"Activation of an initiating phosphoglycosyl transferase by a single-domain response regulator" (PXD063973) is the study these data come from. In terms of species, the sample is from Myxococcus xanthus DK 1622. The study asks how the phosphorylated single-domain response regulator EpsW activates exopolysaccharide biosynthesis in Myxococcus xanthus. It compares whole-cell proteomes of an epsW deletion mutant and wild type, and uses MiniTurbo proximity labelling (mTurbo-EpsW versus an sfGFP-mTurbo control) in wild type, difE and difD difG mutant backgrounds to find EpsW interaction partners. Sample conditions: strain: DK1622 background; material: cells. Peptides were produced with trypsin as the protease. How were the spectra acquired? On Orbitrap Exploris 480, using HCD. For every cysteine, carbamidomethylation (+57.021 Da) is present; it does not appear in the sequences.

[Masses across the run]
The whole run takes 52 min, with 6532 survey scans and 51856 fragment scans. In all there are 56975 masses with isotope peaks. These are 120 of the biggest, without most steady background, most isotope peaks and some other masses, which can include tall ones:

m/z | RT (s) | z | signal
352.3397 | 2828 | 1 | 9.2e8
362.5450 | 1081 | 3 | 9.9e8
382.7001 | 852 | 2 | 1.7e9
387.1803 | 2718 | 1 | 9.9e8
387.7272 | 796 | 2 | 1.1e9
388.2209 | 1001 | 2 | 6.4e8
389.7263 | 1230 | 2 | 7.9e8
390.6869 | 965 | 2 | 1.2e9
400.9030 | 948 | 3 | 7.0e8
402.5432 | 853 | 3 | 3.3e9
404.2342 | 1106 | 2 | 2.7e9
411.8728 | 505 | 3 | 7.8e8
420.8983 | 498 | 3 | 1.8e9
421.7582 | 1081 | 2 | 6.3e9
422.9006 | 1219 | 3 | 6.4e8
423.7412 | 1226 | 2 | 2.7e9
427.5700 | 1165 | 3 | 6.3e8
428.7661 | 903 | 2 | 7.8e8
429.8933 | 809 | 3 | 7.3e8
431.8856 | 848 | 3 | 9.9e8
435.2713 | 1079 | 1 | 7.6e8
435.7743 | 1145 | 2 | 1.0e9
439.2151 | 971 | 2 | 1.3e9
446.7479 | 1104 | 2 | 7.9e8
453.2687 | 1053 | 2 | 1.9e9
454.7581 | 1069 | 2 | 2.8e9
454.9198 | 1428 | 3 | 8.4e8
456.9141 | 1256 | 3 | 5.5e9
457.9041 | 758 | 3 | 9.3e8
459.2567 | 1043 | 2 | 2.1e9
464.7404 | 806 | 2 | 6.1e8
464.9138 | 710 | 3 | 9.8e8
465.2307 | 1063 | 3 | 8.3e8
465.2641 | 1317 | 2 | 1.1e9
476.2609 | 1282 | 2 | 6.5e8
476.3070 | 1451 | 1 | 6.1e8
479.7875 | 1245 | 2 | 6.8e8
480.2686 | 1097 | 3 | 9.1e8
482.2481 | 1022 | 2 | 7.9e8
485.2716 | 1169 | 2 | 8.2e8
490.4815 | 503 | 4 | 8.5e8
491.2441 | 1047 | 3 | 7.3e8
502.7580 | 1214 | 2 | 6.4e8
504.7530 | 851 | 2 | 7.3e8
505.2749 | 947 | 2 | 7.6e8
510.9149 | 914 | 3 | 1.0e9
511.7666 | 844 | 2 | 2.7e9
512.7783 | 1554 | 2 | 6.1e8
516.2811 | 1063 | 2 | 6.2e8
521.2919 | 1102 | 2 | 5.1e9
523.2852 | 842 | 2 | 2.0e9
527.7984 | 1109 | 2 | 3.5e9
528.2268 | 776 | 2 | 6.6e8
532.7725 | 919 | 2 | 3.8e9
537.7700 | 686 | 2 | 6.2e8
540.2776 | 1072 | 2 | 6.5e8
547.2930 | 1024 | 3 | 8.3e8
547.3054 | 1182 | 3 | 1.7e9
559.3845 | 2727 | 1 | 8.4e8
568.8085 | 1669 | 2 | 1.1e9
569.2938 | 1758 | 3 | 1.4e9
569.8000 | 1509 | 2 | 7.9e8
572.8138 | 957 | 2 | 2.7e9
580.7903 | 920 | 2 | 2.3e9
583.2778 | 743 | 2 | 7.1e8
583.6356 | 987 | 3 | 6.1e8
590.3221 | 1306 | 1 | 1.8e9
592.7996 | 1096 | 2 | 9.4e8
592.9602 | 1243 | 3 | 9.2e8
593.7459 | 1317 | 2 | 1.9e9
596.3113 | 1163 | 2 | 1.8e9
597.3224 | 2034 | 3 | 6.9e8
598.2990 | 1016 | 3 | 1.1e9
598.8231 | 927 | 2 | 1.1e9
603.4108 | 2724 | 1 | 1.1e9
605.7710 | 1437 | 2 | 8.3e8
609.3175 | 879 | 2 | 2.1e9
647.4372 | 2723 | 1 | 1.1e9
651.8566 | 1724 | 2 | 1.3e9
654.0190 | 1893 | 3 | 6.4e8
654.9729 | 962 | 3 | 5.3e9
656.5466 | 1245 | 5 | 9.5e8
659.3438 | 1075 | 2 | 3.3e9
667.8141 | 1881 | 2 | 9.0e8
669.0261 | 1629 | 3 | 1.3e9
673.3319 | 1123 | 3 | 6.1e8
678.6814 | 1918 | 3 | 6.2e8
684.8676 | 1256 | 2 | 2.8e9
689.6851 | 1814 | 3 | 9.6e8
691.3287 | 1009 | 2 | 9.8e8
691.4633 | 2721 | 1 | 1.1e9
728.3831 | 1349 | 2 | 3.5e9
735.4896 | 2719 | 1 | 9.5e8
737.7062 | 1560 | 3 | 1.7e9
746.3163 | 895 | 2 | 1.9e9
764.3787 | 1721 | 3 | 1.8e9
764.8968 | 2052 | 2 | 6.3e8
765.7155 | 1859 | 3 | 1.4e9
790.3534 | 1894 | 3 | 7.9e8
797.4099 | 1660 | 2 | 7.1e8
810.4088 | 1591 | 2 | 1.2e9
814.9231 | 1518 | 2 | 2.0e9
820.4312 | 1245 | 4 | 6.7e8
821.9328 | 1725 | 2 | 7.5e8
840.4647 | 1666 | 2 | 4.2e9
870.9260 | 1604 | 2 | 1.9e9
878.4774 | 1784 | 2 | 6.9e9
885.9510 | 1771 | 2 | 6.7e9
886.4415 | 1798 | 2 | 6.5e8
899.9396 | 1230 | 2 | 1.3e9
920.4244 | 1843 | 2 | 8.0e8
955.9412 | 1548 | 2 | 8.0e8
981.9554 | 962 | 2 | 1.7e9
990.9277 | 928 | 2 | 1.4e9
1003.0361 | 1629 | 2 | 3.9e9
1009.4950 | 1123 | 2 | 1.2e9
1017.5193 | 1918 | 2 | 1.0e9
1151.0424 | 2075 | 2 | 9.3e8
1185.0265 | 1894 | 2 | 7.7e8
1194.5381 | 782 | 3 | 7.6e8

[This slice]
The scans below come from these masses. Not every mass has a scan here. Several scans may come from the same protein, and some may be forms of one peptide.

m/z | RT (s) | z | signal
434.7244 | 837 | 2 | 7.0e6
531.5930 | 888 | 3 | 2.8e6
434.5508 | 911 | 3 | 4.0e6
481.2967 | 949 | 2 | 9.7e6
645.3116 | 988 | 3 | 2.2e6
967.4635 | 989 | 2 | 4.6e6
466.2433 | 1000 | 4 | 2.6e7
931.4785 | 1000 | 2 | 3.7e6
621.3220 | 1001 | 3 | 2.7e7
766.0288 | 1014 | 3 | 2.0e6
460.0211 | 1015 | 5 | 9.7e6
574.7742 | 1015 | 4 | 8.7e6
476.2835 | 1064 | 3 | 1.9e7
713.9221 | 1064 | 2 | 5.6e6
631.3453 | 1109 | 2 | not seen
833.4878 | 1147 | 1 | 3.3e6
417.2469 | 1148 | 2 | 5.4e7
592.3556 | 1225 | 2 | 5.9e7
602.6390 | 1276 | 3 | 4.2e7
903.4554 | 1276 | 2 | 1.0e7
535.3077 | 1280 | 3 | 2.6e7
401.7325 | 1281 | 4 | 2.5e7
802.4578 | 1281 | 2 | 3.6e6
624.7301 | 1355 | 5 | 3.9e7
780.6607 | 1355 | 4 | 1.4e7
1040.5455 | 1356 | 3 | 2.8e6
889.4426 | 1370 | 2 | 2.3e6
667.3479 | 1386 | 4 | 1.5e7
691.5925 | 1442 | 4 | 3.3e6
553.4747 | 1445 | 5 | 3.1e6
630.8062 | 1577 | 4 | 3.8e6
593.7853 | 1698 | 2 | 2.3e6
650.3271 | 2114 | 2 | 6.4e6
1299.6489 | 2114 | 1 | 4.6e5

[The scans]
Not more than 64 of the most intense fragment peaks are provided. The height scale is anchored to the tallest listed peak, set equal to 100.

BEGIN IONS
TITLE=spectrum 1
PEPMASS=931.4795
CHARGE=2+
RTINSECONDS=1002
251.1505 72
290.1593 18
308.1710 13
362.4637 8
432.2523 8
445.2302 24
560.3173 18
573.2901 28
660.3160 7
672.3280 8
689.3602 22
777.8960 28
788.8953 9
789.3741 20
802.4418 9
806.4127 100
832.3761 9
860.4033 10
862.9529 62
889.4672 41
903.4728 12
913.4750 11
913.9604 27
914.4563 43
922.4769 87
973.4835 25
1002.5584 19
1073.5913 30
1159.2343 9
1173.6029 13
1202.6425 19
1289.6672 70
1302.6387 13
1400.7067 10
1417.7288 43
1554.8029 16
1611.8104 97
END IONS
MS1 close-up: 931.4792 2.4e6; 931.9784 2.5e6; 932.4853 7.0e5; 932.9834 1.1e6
Likeliest peptide: HLGHQSEALSIEQGSLR
Chance of being right: 0.99
Source protein: Rhs element Vgr family protein (MXAN_4800, Q1D312)
Annotation: b2 251.15, b3-H2O 290.16, b3 308.17, y4 432.25, b4 445.23, y5 560.32, b5 573.29, b6 660.32, y6-NH3 672.33, y6 689.36, y14²⁺ 777.90, b7 789.37, y7 802.44, y15²⁺ 806.41, b8 860.40, y16²⁺ 862.95, y8 889.47, p-H2O²⁺ 922.48, b9 973.48, y9 1002.56, y10 1073.59, b11 1173.60, y11 1202.64, y12 1289.67, b12 1302.64, y13-NH3 1400.71, y13 1417.73, y14 1554.80, y15 1611.81

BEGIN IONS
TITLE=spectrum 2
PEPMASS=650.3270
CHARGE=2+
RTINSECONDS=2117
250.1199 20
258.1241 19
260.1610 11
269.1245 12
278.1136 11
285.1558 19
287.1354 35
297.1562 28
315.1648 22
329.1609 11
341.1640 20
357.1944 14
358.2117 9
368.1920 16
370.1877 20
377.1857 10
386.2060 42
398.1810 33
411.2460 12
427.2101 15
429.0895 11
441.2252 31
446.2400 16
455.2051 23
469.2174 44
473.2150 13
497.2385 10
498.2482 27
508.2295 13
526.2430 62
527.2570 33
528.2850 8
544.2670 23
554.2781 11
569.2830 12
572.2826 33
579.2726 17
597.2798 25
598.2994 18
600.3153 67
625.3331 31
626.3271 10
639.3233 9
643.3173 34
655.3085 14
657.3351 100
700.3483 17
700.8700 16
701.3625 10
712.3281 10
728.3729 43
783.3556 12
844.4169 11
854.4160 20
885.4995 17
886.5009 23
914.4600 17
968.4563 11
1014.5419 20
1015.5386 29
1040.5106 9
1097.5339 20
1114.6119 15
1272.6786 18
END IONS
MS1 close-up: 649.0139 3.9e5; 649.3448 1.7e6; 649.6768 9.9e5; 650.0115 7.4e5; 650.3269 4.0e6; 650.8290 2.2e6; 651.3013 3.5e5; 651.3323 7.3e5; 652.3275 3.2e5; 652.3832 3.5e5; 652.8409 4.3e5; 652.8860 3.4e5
Likeliest peptide: VSQAWAGPGWGAL
Chance of being right: 0.99
Source protein: Rhs element Vgr family protein (MXAN_4800, Q1D312)
Annotation: y3 260.16, int. SQA-H2O 269.12, int. SQA 287.14, b3-H2O 297.16, b3 315.16, int. AWA 329.16, int. PGW 341.16, a4 358.21, b4-H2O 368.19, b4 386.21, int. GPGW 398.18, y4 446.24, int. PGWGA 469.22, int. SQAW 473.22, b5-H2O 554.28, b5 572.28, y6 600.32, b6 643.32, y7 657.34, b7 700.35, y8 728.37, b9 854.42, y9 914.46, b10 1040.51, b11 1097.53

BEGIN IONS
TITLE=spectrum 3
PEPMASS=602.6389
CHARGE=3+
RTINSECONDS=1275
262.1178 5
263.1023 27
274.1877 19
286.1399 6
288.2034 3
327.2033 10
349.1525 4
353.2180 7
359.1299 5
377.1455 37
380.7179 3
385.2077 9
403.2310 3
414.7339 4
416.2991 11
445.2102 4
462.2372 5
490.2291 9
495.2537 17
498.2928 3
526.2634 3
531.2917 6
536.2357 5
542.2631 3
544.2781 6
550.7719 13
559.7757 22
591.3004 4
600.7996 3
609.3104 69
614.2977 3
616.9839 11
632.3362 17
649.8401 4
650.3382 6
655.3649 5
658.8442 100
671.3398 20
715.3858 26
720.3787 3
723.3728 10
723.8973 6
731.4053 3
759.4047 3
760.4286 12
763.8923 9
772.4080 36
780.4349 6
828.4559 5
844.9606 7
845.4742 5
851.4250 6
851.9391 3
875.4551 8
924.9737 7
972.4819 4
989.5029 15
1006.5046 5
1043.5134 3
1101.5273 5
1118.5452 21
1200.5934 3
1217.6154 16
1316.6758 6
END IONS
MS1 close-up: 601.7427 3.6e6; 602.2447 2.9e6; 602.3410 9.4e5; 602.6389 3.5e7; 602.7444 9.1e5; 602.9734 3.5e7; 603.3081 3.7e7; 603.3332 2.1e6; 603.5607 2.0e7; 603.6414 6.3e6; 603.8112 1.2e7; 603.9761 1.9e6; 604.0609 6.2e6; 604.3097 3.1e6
Likeliest peptide: DFNIVVENDKTQEVR
Chance of being right: 0.99
Source protein: Rhs element Vgr family protein (MXAN_4800, Q1D312)
Annotation: int. FN 262.12, b2 263.10, y2 274.19, int. NIV 327.20, a3 349.15, b3 377.15, y6²⁺ 380.72, y3 403.23, a4 462.24, b4 490.23, y8²⁺ 495.25, y4 531.29, y9-H2O²⁺ 550.77, y9²⁺ 559.78, y10-NH3²⁺ 600.80, y10²⁺ 609.31, y5 632.34, y11-H2O²⁺ 649.84, y11-H2O²⁺ iso1 650.34, y11²⁺ 658.84, b6-NH3 671.34, y12²⁺ 715.39, y6 760.43, y13-NH3²⁺ 763.89, y13²⁺ 772.41, y7 875.46, y8-NH3 972.48, y8 989.50, y9-NH3 1101.53, y9 1118.55, y10-NH3 1200.59, y10 1217.62, y11 1316.68

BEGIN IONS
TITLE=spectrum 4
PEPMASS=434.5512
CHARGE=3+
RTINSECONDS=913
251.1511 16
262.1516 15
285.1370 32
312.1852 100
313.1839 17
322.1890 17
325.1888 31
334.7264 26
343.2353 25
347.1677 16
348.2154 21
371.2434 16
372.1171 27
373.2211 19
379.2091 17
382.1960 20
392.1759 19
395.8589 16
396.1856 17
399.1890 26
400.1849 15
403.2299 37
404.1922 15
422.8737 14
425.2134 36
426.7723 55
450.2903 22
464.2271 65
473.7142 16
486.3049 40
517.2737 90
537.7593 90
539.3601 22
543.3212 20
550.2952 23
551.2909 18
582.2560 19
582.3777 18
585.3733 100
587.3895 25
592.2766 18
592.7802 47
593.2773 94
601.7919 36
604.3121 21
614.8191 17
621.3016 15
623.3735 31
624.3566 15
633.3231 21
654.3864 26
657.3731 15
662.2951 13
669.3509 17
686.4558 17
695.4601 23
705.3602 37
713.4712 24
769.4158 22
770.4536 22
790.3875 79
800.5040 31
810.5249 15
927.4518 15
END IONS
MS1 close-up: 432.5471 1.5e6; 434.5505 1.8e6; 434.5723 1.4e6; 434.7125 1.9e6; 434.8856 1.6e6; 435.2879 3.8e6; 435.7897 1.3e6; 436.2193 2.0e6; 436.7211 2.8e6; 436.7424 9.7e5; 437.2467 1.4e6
Likeliest peptide: VQFHWDREGK
Chance of being right: 0.99
Source protein: Rhs element Vgr family protein (MXAN_4800, Q1D312)
Annotation: y7²⁺ 464.23, y8²⁺ 537.76, y9-H2O²⁺ 592.78, y9-NH3²⁺ 593.28, y9²⁺ 601.79, y5 604.31, y6 790.39, y7 927.45

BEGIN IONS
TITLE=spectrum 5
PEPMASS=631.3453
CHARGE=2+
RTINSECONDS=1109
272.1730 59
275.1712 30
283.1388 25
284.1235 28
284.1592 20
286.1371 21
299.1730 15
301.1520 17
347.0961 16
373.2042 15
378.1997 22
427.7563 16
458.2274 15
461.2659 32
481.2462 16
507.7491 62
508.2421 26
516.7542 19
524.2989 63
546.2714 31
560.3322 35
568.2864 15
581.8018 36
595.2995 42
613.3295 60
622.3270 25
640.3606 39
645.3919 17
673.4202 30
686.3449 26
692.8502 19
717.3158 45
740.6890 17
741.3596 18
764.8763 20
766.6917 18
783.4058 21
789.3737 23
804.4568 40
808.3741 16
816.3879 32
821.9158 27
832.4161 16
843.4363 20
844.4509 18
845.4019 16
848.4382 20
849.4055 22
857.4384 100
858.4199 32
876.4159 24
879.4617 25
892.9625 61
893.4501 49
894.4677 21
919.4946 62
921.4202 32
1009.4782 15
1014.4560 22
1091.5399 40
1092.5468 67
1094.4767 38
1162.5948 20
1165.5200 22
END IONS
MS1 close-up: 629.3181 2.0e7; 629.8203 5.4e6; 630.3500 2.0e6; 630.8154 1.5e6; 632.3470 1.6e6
Likeliest peptide: VDKDMLVSVAGK
Chance of being right: 0.99
Source protein: Rhs element Vgr family protein (MXAN_4800, Q1D312)
Annotation: y3 275.17, b4 458.23, y5 461.27, y10²⁺ 524.30, y6 560.33, y11²⁺ 581.80, p-H2O²⁺ 622.33, y7 673.42, b7-H2O 783.41, y8 804.46, y9 919.49, y11 1162.59

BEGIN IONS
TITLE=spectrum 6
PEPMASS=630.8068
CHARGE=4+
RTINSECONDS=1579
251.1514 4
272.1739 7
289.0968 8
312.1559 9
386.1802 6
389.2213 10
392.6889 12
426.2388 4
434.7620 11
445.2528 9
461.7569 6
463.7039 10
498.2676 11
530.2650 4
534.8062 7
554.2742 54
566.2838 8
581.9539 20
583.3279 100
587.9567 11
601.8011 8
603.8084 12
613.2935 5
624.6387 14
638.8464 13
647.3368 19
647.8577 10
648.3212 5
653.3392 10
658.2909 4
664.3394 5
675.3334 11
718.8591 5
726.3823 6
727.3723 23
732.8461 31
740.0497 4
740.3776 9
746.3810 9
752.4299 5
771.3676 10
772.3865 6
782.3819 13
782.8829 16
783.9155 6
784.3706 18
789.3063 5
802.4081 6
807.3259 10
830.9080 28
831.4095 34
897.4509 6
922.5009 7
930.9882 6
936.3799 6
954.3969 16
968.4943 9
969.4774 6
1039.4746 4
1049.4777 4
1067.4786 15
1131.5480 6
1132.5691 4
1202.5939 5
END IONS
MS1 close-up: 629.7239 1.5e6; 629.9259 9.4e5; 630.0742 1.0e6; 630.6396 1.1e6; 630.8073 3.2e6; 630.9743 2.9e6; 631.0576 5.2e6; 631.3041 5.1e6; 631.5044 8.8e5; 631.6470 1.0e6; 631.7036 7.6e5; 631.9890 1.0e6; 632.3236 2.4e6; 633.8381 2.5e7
Likeliest peptide: EDYRNEFLCQPAEVPFRPPR
Chance of being right: 0.90
Source protein: Rhs element Vgr family protein (MXAN_4800, Q1D312)
Annotation: y2 272.17, y10³⁺ 389.22, y7²⁺ 434.76, y9²⁺ 534.81, y10²⁺ 583.33, y11-NH3²⁺ 638.85, y12-NH3²⁺ 718.86, y12²⁺ 727.37, y13²⁺ 783.92, b6 807.33, b7-H2O 936.38, b7 954.40, b8-H2O 1049.48, b8 1067.48
Probable second peptide in the scan: GATPVDFAYAIHSDVGNR, charge 3, m/z 630.64; its peaks: b5 426.24, y4 445.25, y7 784.37, y8 897.45, y9 968.49, y11 1202.59

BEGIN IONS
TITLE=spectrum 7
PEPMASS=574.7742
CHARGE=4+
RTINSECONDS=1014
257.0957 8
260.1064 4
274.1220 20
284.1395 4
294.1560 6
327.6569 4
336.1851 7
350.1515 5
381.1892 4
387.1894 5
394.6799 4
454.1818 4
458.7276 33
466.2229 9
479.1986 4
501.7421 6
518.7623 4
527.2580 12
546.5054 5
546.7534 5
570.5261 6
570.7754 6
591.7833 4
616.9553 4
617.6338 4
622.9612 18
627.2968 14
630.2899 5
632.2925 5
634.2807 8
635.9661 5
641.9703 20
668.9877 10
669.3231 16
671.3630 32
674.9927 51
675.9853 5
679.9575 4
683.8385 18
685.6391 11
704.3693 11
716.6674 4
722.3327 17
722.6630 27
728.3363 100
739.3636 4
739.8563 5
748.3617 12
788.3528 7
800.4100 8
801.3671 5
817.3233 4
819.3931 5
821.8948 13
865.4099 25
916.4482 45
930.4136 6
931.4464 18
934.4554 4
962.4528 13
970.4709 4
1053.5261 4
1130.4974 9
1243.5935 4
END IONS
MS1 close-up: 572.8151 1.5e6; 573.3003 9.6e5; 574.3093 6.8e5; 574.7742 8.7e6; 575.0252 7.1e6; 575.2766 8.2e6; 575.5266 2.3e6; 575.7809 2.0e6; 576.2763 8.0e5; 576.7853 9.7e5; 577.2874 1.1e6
Likeliest peptide: ICVGHSFELAEHPDESANRK
Chance of being right: 0.99
Source protein: Rhs element Vgr family protein (MXAN_4800, Q1D312)
Annotation: int. CV 260.11, b2 274.12, b5²⁺ 284.14, int. VGH 294.16, b6²⁺ 327.66, int. VGHS 381.19, y8²⁺ 458.73, y9²⁺ 527.26, y19⁴⁺ 546.51, y19⁴⁺ iso1 546.75, y10²⁺ 591.78, y16³⁺ 622.96, y11²⁺ 627.30, y17³⁺ 641.97, y18³⁺ 674.99, y12²⁺ 683.84, y6 704.37, y19³⁺ 728.34, y13²⁺ 748.36, b7 801.37, y7 819.39, y14²⁺ 821.89, y15²⁺ 865.41, y8 916.45, b8 930.41, y17²⁺ 962.45

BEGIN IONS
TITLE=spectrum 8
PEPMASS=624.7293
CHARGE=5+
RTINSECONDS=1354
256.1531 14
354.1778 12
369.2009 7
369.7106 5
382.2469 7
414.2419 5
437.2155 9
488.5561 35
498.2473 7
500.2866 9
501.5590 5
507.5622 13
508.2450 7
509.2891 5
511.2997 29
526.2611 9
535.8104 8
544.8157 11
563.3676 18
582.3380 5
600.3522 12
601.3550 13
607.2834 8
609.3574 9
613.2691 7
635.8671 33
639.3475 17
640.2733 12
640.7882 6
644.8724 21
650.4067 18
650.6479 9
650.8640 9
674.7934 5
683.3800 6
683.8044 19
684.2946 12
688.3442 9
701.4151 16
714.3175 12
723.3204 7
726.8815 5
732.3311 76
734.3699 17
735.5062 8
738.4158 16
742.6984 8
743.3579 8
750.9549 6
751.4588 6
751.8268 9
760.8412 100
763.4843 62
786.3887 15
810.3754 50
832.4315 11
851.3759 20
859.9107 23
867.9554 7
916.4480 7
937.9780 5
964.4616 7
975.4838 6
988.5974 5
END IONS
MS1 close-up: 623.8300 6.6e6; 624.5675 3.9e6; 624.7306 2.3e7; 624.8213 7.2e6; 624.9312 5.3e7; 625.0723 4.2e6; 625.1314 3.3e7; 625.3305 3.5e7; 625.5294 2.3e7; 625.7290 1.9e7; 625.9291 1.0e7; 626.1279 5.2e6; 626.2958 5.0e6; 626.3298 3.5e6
Likeliest peptide: VTPRPVIPGAQTAIVVGPSGEEIHTDEHGR
Chance of being right: 0.99
Source protein: Rhs element Vgr family protein (MXAN_4800, Q1D312)
Annotation: int. PGAQ 354.18, y3 369.20, b7²⁺ 382.25, y13³⁺ 488.56, y4 498.25, y14³⁺ 507.56, int. PGAQTA 526.26, int. PRPVI 563.37, b12-H2O²⁺ 600.35, b12²⁺ 609.36, y5 613.27, b13-H2O²⁺ 635.87, b13²⁺ 644.87, b6 650.41, y12-H2O²⁺ 674.79, y12²⁺ 683.80, b14²⁺ 701.42, y6 714.32, y13-H2O²⁺ 723.32, y13²⁺ 732.33, b15²⁺ 750.95, b15²⁺ iso1 751.46, y14²⁺ 760.84, b7 763.48, y23³⁺ 786.39, y15²⁺ 810.38, y7 851.38, y16²⁺ 859.91, y17²⁺ 916.45, y8 964.46, b10 988.60

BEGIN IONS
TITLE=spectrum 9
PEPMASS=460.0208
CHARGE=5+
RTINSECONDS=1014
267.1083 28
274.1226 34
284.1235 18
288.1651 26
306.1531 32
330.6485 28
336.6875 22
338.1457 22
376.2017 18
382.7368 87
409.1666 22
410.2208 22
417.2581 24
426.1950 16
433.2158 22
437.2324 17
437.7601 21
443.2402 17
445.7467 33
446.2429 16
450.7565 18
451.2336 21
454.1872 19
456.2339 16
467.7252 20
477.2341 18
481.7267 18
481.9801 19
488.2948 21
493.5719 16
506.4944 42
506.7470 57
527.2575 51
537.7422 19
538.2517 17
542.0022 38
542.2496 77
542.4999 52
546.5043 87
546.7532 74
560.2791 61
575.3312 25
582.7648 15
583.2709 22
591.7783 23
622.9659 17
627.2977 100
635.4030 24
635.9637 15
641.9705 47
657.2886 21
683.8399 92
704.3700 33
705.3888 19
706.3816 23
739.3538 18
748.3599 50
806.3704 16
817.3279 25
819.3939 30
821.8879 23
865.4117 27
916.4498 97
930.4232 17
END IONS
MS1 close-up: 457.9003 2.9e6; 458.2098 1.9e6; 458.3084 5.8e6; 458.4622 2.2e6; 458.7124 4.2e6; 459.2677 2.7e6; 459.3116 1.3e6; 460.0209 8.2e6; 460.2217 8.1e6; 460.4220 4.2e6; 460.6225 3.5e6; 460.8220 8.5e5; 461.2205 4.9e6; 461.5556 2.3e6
Same neutral mass as scan 7, at another charge and at about the same time. Recurring here: scan 7's y10²⁺, y11²⁺, y12²⁺, y13²⁺, y14²⁺, y15²⁺, y16³⁺ and y17³⁺.
Likeliest peptide: ICVGHSFELAEHPDESANRK
Chance of being right: 0.99
Source protein: Rhs element Vgr family protein (MXAN_4800, Q1D312)
Annotation: int. EH 267.11, b2 274.12, y5²⁺ 288.17, y8³⁺ 306.15, int. AEH 338.15, y3 417.26, int. LAEH 451.23, int. CVGH 454.19, y12³⁺ 456.23, int. SFEL 477.23, y4 488.29, y9²⁺ 527.26, y5 575.33, y10-NH3²⁺ 583.27, y10²⁺ 591.78, y16³⁺ 622.97, y11²⁺ 627.30, y17³⁺ 641.97, y12²⁺ 683.84, y6 704.37, b13²⁺ 739.35, y13²⁺ 748.36, y7 819.39, y14²⁺ 821.89, y15²⁺ 865.41, y8 916.45, b8 930.42

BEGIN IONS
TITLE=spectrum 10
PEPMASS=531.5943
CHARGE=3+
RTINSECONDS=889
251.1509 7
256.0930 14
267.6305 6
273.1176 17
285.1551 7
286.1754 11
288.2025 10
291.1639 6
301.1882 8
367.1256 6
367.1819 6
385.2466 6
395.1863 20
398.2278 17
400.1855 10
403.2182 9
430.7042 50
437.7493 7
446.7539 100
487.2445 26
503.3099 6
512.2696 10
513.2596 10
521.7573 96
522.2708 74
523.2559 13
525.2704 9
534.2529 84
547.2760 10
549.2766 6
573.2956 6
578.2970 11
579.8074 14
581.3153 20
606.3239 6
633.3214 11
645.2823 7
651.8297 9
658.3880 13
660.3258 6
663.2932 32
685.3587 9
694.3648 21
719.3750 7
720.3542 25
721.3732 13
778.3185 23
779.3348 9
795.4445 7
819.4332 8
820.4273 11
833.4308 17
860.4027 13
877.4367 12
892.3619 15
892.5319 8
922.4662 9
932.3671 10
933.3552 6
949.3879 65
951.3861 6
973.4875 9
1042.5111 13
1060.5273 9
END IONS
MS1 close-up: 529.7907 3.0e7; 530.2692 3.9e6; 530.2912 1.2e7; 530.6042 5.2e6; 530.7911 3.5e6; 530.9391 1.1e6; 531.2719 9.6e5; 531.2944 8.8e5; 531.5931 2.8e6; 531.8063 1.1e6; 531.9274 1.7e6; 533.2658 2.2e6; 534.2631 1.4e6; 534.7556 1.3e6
Compared with scan 1, this peptide measures about 269.18 Da lighter. Shared peaks include that scan's b2, b5, b6, b8 and b9.
Likeliest peptide: HLGHQSEALSIEQGS
Chance of being right: 0.99
Source protein: Rhs element Vgr family protein (MXAN_4800, Q1D312)
Annotation: b2 251.15, y3-H2O 273.12, int. ALSI 385.25, b7²⁺ 395.19, b8²⁺ 430.70, b9²⁺ 487.24, b10-H2O²⁺ 521.76, b5 573.30, b11-H2O²⁺ 578.30, b12²⁺ 651.83, b6 660.33, y13-NH3²⁺ 663.29, b8 860.40, b9 973.49, b10-H2O 1042.51, b10 1060.53

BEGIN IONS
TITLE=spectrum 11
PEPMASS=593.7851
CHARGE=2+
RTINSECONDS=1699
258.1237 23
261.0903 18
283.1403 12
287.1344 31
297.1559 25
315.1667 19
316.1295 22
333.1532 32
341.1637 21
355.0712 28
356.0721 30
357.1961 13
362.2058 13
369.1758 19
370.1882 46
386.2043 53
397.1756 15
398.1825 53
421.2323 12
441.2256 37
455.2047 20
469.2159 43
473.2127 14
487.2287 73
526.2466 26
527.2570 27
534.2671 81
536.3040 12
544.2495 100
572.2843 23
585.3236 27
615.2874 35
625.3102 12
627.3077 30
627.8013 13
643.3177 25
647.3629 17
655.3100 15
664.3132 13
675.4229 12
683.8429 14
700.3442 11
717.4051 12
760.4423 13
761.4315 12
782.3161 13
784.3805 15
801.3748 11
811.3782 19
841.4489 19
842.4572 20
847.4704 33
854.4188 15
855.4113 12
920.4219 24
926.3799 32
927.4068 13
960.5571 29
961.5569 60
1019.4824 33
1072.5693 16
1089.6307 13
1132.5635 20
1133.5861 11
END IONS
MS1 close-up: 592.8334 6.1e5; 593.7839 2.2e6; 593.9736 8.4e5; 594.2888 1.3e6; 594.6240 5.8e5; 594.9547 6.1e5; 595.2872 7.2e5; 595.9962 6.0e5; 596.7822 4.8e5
Relative to scan 2, the neutral mass is about 113.08 Da lighter. The peaks in common include that scan's b3, b4, b5, b6, b7 and b9. Shifted by that mass: scan 2's y4 to 333.15 (y3 here), y6 to 487.23 (y5 here), y7 to 544.25 (y6 here), y8 to 615.29 (y7 here), y9 to 801.37 (y8 here).
Likeliest peptide: VSQAWAGPGWGA
Chance of being right: 0.99
Source protein: Rhs element Vgr family protein (MXAN_4800, Q1D312)
Annotation: int. AGPG 283.14, int. SQA 287.13, b3-H2O 297.16, b3 315.17, y3 333.15, int. PGW 341.16, b4-NH3 369.18, b4 386.20, int. GPGW 398.18, int. SQAW 473.21, y5 487.23, y6 544.25, b5 572.28, y7 615.29, b6-H2O 625.31, b6 643.32, b7 700.34, y8 801.37, b9 854.42

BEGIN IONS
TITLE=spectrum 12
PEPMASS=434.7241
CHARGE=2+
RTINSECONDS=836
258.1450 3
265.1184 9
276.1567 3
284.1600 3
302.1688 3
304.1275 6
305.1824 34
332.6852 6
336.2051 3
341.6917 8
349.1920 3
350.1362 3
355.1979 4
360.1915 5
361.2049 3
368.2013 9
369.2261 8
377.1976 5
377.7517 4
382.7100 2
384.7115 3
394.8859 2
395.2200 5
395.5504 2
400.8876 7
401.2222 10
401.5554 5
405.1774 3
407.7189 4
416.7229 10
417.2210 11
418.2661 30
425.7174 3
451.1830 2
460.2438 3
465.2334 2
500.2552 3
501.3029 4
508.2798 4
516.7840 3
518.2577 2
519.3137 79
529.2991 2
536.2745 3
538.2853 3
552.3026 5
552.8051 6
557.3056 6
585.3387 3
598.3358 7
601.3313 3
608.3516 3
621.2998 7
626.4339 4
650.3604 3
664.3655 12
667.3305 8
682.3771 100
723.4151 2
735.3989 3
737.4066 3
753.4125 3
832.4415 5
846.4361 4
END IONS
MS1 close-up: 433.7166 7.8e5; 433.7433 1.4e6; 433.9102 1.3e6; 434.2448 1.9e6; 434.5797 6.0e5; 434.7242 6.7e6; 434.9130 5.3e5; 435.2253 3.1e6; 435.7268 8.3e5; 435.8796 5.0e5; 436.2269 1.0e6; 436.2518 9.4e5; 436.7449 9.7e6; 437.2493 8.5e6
Likeliest peptide: DAYTLSAK
Chance of being right: 0.99
Source protein: Rhs element Vgr family protein (MXAN_4800, Q1D312)
Annotation: int. YT 265.12, int. TLS-H2O 284.16, int. TLS 302.17, y3 305.18, y6-H2O²⁺ 332.69, y6²⁺ 341.69, b3 350.14, y7-H2O²⁺ 368.20, y4 418.27, p-H2O²⁺ 425.72, b4 451.18, int. YTLS 465.23, y5-H2O 501.30, y5 519.31, y6-H2O 664.37, y6 682.38, y7-H2O 735.40, y7 753.41

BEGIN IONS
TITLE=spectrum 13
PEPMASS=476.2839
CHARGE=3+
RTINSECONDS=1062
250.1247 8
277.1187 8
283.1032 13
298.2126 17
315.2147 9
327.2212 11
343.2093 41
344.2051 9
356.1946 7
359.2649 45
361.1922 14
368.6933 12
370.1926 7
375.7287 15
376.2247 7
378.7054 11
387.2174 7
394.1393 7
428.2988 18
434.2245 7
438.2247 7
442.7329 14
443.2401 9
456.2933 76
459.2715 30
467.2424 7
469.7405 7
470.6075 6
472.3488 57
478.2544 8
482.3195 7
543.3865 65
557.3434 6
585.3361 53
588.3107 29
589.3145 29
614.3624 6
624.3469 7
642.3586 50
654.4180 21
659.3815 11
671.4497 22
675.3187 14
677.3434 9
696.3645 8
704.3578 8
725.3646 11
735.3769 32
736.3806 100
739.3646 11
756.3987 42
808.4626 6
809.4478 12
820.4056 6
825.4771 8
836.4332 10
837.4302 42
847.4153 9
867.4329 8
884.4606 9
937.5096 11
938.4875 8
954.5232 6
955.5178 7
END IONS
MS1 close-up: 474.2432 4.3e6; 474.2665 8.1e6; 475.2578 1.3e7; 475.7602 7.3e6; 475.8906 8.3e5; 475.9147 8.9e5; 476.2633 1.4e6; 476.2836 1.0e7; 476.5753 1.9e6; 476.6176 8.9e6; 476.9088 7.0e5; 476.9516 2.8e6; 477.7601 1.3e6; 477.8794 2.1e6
Likeliest peptide: SRVIEGNQALLVK
Chance of being right: 0.99
Source protein: Rhs element Vgr family protein (MXAN_4800, Q1D312)
Annotation: int. ALL 298.21, a3 315.21, b3 343.21, y3 359.26, b7-NH3²⁺ 370.19, b7²⁺ 378.71, a4 428.30, b8-NH3²⁺ 434.22, b8²⁺ 442.73, b4 456.29, b9-NH3²⁺ 469.74, p-NH3³⁺ 470.61, y4 472.35, b9²⁺ 478.25, y5 543.39, a5 557.34, b5 585.34, a6 614.36, b6-H2O 624.35, b6 642.36, y6-NH3 654.42, y6 671.45, b7 756.40, y8-NH3 825.48, b8-NH3 867.43, b8 884.46, y9-NH3 954.52

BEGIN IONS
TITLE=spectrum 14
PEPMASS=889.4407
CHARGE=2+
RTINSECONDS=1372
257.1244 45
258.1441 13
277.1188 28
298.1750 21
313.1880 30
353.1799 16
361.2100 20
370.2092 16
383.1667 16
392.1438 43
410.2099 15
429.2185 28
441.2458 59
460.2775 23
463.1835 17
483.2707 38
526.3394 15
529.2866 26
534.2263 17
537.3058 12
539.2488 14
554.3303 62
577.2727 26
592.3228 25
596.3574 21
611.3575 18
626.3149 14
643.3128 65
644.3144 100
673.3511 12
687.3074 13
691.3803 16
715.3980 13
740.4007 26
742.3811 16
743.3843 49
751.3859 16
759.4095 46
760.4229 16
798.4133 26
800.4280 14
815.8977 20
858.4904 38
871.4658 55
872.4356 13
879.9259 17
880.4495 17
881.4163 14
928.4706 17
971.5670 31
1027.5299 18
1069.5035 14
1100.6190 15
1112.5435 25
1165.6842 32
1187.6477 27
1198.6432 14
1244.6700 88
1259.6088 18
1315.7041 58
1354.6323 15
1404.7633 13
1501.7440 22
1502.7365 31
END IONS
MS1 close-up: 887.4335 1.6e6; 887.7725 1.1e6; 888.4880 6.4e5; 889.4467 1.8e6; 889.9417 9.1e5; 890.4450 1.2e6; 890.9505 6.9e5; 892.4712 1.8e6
Likeliest peptide: FEDAAGSELVYLHAQK
Chance of being right: 0.99
Source protein: Rhs element Vgr family protein (MXAN_4800, Q1D312)
Annotation: y2-NH3 258.14, b2 277.12, b3 392.14, b4 463.18, y4 483.27, b5 534.23, y5 596.36, y6-NH3 742.38, y14²⁺ 751.39, y6 759.41, y15²⁺ 815.90, y7 858.49, p-H2O²⁺ 880.45, y8 971.57, y9 1100.62, y10 1187.65, y11 1244.67, y12 1315.70, y14 1501.74, y14 iso1 1502.74

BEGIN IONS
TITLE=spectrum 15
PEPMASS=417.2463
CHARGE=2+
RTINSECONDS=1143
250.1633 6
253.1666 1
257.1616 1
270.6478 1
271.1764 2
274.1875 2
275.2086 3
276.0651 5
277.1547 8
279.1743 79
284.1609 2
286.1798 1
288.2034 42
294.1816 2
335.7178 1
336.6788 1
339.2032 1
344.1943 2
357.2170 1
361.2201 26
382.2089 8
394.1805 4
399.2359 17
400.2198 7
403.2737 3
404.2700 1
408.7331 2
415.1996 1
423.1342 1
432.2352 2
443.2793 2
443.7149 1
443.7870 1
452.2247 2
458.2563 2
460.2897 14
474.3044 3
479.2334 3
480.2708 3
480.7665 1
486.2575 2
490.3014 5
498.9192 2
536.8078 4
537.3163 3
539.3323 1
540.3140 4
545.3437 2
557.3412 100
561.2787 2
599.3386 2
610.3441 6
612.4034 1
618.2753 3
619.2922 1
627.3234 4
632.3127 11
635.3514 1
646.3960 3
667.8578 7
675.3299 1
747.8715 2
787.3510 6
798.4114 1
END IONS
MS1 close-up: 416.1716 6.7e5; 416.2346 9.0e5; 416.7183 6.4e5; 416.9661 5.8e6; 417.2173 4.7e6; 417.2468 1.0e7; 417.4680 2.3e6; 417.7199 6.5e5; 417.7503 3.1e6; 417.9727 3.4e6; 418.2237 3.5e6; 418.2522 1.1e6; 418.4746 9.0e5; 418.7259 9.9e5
Likeliest peptide: YLPVSVR
Chance of being right: 0.99
Source protein: Rhs element Vgr family protein (MXAN_4800, Q1D312)
Annotation: y2-NH3 257.16, y2 274.19, b2 277.15, y5²⁺ 279.17, int. PVS 284.16, y6²⁺ 335.72, y3-NH3 344.19, y3 361.22, p-NH3²⁺ 408.73, y4 460.29, y5-H2O 539.33, y5-NH3 540.31, y5 557.34

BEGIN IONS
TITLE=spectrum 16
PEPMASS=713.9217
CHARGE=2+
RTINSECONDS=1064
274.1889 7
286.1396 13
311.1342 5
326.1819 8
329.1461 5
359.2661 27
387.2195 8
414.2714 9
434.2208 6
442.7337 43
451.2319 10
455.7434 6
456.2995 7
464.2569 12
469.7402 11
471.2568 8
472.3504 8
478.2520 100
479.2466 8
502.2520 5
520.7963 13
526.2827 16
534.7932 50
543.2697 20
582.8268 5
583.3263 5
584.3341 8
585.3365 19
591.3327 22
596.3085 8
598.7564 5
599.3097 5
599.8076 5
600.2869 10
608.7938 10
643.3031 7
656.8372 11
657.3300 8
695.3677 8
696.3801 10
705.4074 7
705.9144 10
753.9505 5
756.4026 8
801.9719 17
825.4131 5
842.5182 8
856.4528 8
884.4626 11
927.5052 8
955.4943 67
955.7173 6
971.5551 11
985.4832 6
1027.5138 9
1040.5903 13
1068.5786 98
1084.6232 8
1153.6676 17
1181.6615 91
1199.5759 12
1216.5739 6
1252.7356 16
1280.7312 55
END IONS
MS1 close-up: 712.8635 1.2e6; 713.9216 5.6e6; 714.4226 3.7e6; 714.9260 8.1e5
The same neutral mass as scan 13, at another charge and at about the same time. The peaks in common include scan 13's b4, b5, b7, b8, b8²⁺, b9²⁺, y3 and y4.
Likeliest peptide: SRVIEGNQALLVK
Chance of being right: 0.99
Source protein: Rhs element Vgr family protein (MXAN_4800, Q1D312)
Annotation: b3-NH3 326.18, y3 359.27, b8-NH3²⁺ 434.22, b8²⁺ 442.73, b4 456.30, b9-NH3²⁺ 469.74, y4 472.35, b9²⁺ 478.25, b10-NH3²⁺ 526.28, b10²⁺ 534.79, b11-NH3²⁺ 582.83, b11-NH3²⁺ iso1 583.33, b5 585.34, b11²⁺ 591.33, p-NH3²⁺ 705.41, p-NH3²⁺ iso1 705.91, b7 756.40, y8 842.52, b8 884.46, a9 927.51, b9 955.49, y9 971.56, a10 1040.59, b10 1068.58, y10 1084.62, a11 1153.67, b11 1181.66, a12 1252.74, b12 1280.73

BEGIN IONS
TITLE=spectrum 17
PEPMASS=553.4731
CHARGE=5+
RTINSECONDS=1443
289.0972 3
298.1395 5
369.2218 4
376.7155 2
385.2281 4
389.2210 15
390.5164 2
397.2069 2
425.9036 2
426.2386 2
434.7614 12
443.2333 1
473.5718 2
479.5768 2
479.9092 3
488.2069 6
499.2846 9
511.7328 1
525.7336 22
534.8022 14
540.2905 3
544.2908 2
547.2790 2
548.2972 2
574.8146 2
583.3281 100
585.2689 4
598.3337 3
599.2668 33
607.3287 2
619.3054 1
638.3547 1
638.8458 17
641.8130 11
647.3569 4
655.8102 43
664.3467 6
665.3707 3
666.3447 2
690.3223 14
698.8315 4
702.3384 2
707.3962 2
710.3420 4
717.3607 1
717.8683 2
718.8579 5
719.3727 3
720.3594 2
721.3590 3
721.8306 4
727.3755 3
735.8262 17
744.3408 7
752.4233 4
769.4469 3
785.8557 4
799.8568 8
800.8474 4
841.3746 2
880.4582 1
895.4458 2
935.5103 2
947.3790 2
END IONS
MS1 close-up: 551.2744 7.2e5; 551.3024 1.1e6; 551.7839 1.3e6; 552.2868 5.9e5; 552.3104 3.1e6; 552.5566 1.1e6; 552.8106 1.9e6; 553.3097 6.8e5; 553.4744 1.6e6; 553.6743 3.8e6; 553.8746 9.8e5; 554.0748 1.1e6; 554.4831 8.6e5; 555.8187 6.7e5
Relative to scan 6, the neutral mass is about 243.13 Da heavier. The peaks in common include scan 6's y7²⁺, y9²⁺, y10²⁺, y10³⁺ and y12²⁺.
Likeliest peptide: SREDYRNEFLCQPAEVPFRPPR
Chance of being right: 0.99
Source protein: Rhs element Vgr family protein (MXAN_4800, Q1D312)
Annotation: int. CQ 289.10, int. PAE 298.14, y3 369.22, y6-NH3²⁺ 376.72, y6²⁺ 385.23, y10³⁺ 389.22, int. PAEV 397.21, y7²⁺ 434.76, b4 488.21, y8²⁺ 499.28, b8²⁺ 525.73, y9²⁺ 534.80, y10-NH3²⁺ 574.81, y10²⁺ 583.33, b9²⁺ 599.27, y11-H2O²⁺ 638.35, y11-NH3²⁺ 638.85, y11²⁺ 647.36, b10²⁺ 655.81, y12-NH3²⁺ 718.86, y12²⁺ 727.38, b11²⁺ 735.83, y6-NH3 752.42, y6 769.45, b12²⁺ 799.86

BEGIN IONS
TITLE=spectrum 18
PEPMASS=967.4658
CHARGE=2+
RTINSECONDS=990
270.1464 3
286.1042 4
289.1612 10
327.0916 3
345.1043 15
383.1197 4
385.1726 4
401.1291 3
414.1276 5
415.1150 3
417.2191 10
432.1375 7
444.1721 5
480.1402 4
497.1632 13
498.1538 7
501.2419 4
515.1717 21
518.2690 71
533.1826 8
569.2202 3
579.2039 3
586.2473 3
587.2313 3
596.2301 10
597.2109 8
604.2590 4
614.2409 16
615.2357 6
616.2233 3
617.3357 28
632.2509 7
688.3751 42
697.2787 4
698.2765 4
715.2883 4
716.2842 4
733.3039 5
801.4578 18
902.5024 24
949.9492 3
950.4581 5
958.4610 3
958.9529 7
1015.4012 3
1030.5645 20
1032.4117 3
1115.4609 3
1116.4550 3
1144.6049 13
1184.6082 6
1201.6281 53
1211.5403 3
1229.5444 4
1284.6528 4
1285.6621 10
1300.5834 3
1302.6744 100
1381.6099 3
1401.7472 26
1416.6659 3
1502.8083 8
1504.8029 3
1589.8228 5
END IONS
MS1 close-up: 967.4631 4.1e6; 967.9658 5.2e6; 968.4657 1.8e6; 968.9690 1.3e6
Likeliest peptide: NDDSTVTGNQTLAVTQNR
Chance of being right: 0.99
Source protein: Rhs element Vgr family protein (MXAN_4800, Q1D312)
Annotation: y2 289.16, b3-H2O 327.09, b3 345.10, b4-H2O 414.13, b4-NH3 415.12, y3 417.22, b4 432.14, y4-NH3 501.24, b5-H2O 515.17, y4 518.27, b5 533.18, a6 604.26, b6-H2O 614.24, y5 617.34, b6 632.25, y6 688.38, b7-H2O 715.29, b7 733.30, y7 801.46, y8 902.50, p-H2O²⁺ 958.46, p-NH3²⁺ 958.95, b10-NH3 1015.40, y9 1030.56, b10 1032.41, b11-H2O 1115.46, b11-NH3 1116.46, y10 1144.60, y11-NH3 1184.61, y11 1201.63, y12-H2O 1284.65, y12-NH3 1285.66, y12 1302.67, y13 1401.75, b14 1416.67, y14 1502.81, y15 1589.82

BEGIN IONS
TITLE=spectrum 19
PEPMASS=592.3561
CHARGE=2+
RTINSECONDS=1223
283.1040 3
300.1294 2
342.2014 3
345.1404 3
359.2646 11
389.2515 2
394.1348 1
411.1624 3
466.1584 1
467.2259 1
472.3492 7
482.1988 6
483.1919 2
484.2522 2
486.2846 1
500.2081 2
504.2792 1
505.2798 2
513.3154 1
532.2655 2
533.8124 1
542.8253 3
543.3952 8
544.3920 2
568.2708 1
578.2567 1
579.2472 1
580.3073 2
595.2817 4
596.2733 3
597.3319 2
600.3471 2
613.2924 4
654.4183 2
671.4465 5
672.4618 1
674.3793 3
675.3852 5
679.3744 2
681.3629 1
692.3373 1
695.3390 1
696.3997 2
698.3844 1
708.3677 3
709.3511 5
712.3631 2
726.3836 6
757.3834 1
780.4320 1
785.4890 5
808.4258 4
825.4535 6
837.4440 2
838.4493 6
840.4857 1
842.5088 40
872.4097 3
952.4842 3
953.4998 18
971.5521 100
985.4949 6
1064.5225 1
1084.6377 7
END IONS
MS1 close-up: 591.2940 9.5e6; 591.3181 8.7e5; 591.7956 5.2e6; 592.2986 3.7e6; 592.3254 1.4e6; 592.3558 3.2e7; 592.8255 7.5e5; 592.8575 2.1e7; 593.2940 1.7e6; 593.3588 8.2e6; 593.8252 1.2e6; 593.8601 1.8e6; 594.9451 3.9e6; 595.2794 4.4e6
Compared with scan 16, this peptide measures about 243.13 Da lighter. Recurring here: scan 16's y3, y4, y8, y9 and y10. Shifted by that mass: scan 16's b5 to 342.20 (b3 here), b9 to 712.36 (b7 here), b10 to 825.45 (b8 here).
Likeliest peptide: VIEGNQALLVK
Chance of being right: 0.99
Source protein: Rhs element Vgr family protein (MXAN_4800, Q1D312)
Annotation: int. GNQ 300.13, b3 342.20, y3 359.26, y4 472.35, y9²⁺ 486.28, y10-H2O²⁺ 533.81, y10²⁺ 542.83, y5 543.40, y6-NH3 654.42, y6 671.45, b7-NH3 695.34, b7 712.36, y7 785.49, b8-NH3 808.43, b8 825.45, y8 842.51, y9 971.55, y10 1084.64
Probable second peptide in the scan: TQDYGLDITR, charge 2, m/z 591.30; its peaks: b3 345.14, y3 389.25, y4 504.28, y6 674.38, y7 837.44

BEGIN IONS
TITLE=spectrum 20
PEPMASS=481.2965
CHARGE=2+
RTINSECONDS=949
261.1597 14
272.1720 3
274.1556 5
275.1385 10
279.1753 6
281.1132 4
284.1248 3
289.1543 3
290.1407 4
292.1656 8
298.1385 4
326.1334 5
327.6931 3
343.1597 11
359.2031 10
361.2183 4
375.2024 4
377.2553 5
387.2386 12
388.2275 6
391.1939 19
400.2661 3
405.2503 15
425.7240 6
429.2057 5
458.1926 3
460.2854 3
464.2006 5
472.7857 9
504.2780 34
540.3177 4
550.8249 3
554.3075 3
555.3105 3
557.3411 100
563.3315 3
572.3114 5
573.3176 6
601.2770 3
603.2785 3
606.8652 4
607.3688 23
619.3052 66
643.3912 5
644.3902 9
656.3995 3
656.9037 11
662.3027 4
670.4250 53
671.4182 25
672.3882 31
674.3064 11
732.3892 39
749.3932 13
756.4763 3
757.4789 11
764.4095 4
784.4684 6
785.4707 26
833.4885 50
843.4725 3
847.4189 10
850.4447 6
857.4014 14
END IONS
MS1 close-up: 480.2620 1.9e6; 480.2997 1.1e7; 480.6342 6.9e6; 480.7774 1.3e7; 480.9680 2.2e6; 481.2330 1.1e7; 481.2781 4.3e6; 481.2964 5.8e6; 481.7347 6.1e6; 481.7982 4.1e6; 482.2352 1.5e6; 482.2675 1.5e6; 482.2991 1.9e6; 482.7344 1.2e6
Against scan 15, this peptide measures about 128.10 Da heavier. Shared peaks include that scan's y3, y4, y5 and y5²⁺. Shifted by that mass: that scan's b2 to 405.25 (b3 here).
Likeliest peptide: KYLPVSVR
Chance of being right: 0.99
Source protein: Rhs element Vgr family protein (MXAN_4800, Q1D312)
Annotation: b2-H2O 274.16, b2-NH3 275.14, y5²⁺ 279.18, b2 292.17, y3 361.22, a3 377.26, b3-H2O 387.24, b3-NH3 388.23, b3 405.25, y4 460.29, p-NH3²⁺ 472.79, y5-NH3 540.32, y5 557.34, y6 670.43, y7 833.49

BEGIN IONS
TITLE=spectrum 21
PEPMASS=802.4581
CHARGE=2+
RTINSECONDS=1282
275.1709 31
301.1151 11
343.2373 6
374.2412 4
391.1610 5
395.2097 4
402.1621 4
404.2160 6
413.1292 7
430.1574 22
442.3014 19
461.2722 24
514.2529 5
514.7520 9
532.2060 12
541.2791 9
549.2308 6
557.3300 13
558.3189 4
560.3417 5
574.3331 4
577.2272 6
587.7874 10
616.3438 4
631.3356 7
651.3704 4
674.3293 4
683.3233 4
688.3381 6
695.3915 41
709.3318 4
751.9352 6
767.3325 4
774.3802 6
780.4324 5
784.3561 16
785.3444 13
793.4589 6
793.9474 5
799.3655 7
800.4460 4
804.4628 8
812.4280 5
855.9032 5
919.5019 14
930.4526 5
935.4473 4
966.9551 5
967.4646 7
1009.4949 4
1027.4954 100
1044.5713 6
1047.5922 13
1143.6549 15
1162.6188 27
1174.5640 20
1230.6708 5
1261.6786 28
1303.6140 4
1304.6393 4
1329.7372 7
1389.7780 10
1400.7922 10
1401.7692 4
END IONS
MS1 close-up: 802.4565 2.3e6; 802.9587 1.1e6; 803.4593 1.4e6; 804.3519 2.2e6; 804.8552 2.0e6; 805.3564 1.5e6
Compared with scan 5, this peptide measures about 342.23 Da heavier. Recurring here: scan 5's y3, y5, y6, y8, y9 and y11. Moved by the same mass: that scan's b4 to 800.45 (b7 here).
Likeliest peptide: TLKVDKDMLVSVAGK
Chance of being right: 0.99
Source protein: Rhs element Vgr family protein (MXAN_4800, Q1D312)
Annotation: y3 275.17, b3 343.24, y4 374.24, b4 442.30, y5 461.27, b5 557.33, y6 560.34, y12²⁺ 631.34, y13²⁺ 695.39, y14²⁺ 751.94, p-H2O²⁺ 793.46, p-NH3²⁺ 793.95, b7 800.45, y8 804.46, y9 919.50, b9 1044.57, y10 1047.59, b10 1143.65, y11 1162.62, b11 1230.67, y12 1261.68, b12 1329.74, y13 1389.78, b13 1400.79

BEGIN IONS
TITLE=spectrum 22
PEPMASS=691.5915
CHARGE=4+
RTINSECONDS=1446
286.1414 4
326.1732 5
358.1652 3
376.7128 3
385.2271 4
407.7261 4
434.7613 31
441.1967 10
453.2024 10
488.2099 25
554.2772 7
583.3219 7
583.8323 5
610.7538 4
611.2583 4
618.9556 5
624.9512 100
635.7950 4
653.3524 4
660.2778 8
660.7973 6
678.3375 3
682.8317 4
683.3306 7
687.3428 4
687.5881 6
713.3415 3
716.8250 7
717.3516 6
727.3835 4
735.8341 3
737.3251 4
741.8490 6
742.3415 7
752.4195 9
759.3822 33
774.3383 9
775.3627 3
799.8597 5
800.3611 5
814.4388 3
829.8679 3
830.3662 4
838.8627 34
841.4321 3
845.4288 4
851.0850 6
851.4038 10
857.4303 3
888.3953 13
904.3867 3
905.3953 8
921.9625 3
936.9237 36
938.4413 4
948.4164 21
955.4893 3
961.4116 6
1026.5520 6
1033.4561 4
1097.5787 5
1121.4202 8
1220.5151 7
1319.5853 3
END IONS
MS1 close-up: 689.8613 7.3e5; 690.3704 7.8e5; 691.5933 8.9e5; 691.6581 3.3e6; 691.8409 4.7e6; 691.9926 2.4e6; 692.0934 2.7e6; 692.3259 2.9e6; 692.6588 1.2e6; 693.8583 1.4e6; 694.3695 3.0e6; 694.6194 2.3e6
The same neutral mass as scan 17, in a different charge state and at about the same time. Shared peaks include that scan's b4, b11²⁺, b12²⁺, y6²⁺, y7²⁺, y10²⁺ and y12²⁺.
Likeliest peptide: SREDYRNEFLCQPAEVPFRPPR
Chance of being right: 0.90
Source protein: Rhs element Vgr family protein (MXAN_4800, Q1D312)
Annotation: int. EVP 326.17, y6-NH3²⁺ 376.71, y6²⁺ 385.23, y7²⁺ 434.76, b4 488.21, y10²⁺ 583.32, p-NH3⁴⁺ 687.34, p-NH3⁴⁺ iso1 687.59, y12²⁺ 727.38, b11²⁺ 735.83, y6-NH3 752.42, y18³⁺ 759.38, b12²⁺ 799.86, b12²⁺ iso1 800.36, b7-NH3 904.39, y15²⁺ 921.96, b15²⁺ 948.42

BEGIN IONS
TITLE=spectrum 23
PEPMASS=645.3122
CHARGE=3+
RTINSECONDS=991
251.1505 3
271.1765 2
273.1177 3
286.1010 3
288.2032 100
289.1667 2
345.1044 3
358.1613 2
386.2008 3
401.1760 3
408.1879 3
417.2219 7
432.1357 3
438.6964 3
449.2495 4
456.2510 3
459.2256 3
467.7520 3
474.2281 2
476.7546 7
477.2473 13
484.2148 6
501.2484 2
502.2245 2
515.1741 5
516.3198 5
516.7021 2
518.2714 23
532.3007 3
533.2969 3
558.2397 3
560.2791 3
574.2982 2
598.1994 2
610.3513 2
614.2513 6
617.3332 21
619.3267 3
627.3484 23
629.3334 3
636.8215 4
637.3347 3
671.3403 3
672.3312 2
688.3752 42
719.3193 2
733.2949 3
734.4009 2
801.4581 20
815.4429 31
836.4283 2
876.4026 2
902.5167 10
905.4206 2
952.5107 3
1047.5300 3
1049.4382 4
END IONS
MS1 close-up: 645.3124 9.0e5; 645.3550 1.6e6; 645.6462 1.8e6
The same neutral mass as scan 18, at another charge and at about the same time. The peaks in common include that scan's b7, y2, y3, y4, y5, y6, y7 and y8.
Likeliest peptide: NDDSTVTGNQTLAVTQNR
Chance of being right: 0.99
Source protein: Rhs element Vgr family protein (MXAN_4800, Q1D312)
Annotation: int. TGN 273.12, y2 289.17, b3 345.10, int. TGNQ 401.18, y3 417.22, b4 432.14, y4-NH3 501.25, b5-H2O 515.17, y4 518.27, b6-H2O 614.25, y5 617.33, y6-NH3 671.34, y6 688.38, b7 733.29, y7 801.46, y8 902.52

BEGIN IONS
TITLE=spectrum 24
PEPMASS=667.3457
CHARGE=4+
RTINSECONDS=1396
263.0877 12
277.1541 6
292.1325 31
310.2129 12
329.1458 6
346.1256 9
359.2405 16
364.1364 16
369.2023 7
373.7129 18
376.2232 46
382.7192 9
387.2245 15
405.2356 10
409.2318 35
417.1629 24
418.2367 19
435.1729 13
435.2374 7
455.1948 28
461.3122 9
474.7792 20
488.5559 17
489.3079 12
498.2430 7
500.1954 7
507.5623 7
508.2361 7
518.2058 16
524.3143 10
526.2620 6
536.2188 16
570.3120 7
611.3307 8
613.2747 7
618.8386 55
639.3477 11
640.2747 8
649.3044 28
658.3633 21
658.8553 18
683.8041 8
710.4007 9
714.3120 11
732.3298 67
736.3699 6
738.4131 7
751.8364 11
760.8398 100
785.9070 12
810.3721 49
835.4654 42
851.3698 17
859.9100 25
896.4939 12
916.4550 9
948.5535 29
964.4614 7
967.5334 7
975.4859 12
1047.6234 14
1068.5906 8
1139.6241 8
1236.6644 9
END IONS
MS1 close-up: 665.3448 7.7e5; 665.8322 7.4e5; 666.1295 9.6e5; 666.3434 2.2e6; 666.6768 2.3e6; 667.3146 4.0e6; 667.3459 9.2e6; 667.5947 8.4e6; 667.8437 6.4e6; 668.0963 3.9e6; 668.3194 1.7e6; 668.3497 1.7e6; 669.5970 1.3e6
Against scan 8, this peptide measures about 453.26 Da lighter. The peaks in common include that scan's y12²⁺, y13²⁺, y13³⁺, y14²⁺, y14³⁺, y15²⁺, y16²⁺ and y17²⁺.
Likeliest peptide: PVIPGAQTAIVVGPSGEEIHTDEHGR
Chance of being right: 0.99
Source protein: Rhs element Vgr family protein (MXAN_4800, Q1D312)
Annotation: b3 310.21, int. TDE 346.13, y3 369.20, y13³⁺ 488.56, y4 498.24, y14³⁺ 507.56, int. PGAQTA 526.26, y5 613.27, y12²⁺ 683.80, y6 714.31, y13²⁺ 732.33, y14-H2O²⁺ 751.84, y14²⁺ 760.84, y15²⁺ 810.37, b9 835.47, y7 851.37, y16²⁺ 859.91, y17²⁺ 916.46, b10 948.55, y8 964.46, b11 1047.62

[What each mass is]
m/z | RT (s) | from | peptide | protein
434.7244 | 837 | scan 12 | DAYTLSAK | Rhs element Vgr family protein (Q1D312)
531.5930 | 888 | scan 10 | HLGHQSEALSIEQGS | Rhs element Vgr family protein (Q1D312)
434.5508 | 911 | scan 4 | VQFHWDREGK | Rhs element Vgr family protein (Q1D312)
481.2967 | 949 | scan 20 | KYLPVSVR | Rhs element Vgr family protein (Q1D312)
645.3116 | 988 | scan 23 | NDDSTVTGNQTLAVTQNR | Rhs element Vgr family protein (Q1D312)
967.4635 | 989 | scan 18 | NDDSTVTGNQTLAVTQNR | Rhs element Vgr family protein (Q1D312)
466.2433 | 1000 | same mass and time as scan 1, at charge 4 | HLGHQSEALSIEQGSLR | Rhs element Vgr family protein (Q1D312)
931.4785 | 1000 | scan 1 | HLGHQSEALSIEQGSLR | Rhs element Vgr family protein (Q1D312)
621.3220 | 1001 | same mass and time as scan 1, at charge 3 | HLGHQSEALSIEQGSLR | Rhs element Vgr family protein (Q1D312)
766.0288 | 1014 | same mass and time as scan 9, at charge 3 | ICVGHSFELAEHPDESANRK | Rhs element Vgr family protein (Q1D312)
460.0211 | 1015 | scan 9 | ICVGHSFELAEHPDESANRK | Rhs element Vgr family protein (Q1D312)
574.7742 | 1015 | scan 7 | ICVGHSFELAEHPDESANRK | Rhs element Vgr family protein (Q1D312)
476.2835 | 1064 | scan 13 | SRVIEGNQALLVK | Rhs element Vgr family protein (Q1D312)
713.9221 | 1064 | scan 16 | SRVIEGNQALLVK | Rhs element Vgr family protein (Q1D312)
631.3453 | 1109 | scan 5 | VDKDMLVSVAGK | Rhs element Vgr family protein (Q1D312)
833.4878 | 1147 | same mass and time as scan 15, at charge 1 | YLPVSVR | Rhs element Vgr family protein (Q1D312)
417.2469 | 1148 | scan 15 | YLPVSVR | Rhs element Vgr family protein (Q1D312)
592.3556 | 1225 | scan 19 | VIEGNQALLVK | Rhs element Vgr family protein (Q1D312)
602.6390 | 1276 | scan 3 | DFNIVVENDKTQEVR | Rhs element Vgr family protein (Q1D312)
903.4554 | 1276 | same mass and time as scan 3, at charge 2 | DFNIVVENDKTQEVR | Rhs element Vgr family protein (Q1D312)
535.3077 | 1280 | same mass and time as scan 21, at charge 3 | TLKVDKDMLVSVAGK | Rhs element Vgr family protein (Q1D312)
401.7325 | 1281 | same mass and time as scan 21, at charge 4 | TLKVDKDMLVSVAGK | Rhs element Vgr family protein (Q1D312)
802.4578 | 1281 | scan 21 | TLKVDKDMLVSVAGK | Rhs element Vgr family protein (Q1D312)
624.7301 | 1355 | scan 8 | VTPRPVIPGAQTAIVVGPSGEEIHTDEHGR | Rhs element Vgr family protein (Q1D312)
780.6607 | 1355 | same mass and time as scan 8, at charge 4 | VTPRPVIPGAQTAIVVGPSGEEIHTDEHGR | Rhs element Vgr family protein (Q1D312)
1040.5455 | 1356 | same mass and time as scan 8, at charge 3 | VTPRPVIPGAQTAIVVGPSGEEIHTDEHGR | Rhs element Vgr family protein (Q1D312)
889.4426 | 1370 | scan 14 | FEDAAGSELVYLHAQK | Rhs element Vgr family protein (Q1D312)
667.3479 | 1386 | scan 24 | PVIPGAQTAIVVGPSGEEIHTDEHGR | Rhs element Vgr family protein (Q1D312)
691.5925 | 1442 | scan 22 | SREDYRNEFLCQPAEVPFRPPR | Rhs element Vgr family protein (Q1D312)
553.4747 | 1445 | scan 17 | SREDYRNEFLCQPAEVPFRPPR | Rhs element Vgr family protein (Q1D312)
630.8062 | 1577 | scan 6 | EDYRNEFLCQPAEVPFRPPR | Rhs element Vgr family protein (Q1D312)
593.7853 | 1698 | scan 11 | VSQAWAGPGWGA | Rhs element Vgr family protein (Q1D312)
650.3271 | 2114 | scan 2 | VSQAWAGPGWGAL | Rhs element Vgr family protein (Q1D312)
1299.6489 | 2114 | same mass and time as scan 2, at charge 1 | VSQAWAGPGWGAL | Rhs element Vgr family protein (Q1D312)

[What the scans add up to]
- Scans 1, 2, 3, 4, 5, 6, 7, 8, 9, 10, 11, 12, 13, 14, 15, 16, 17, 18, 19, 20, 21, 22, 23 and 24: 20 peptides of Rhs element Vgr family protein (MXAN_4800, Q1D312). These scans cover residues 303-398, 401-410, 421-433, 496-526, 538-550, 552-569, 674-688 and 695-702 of its 754 residues.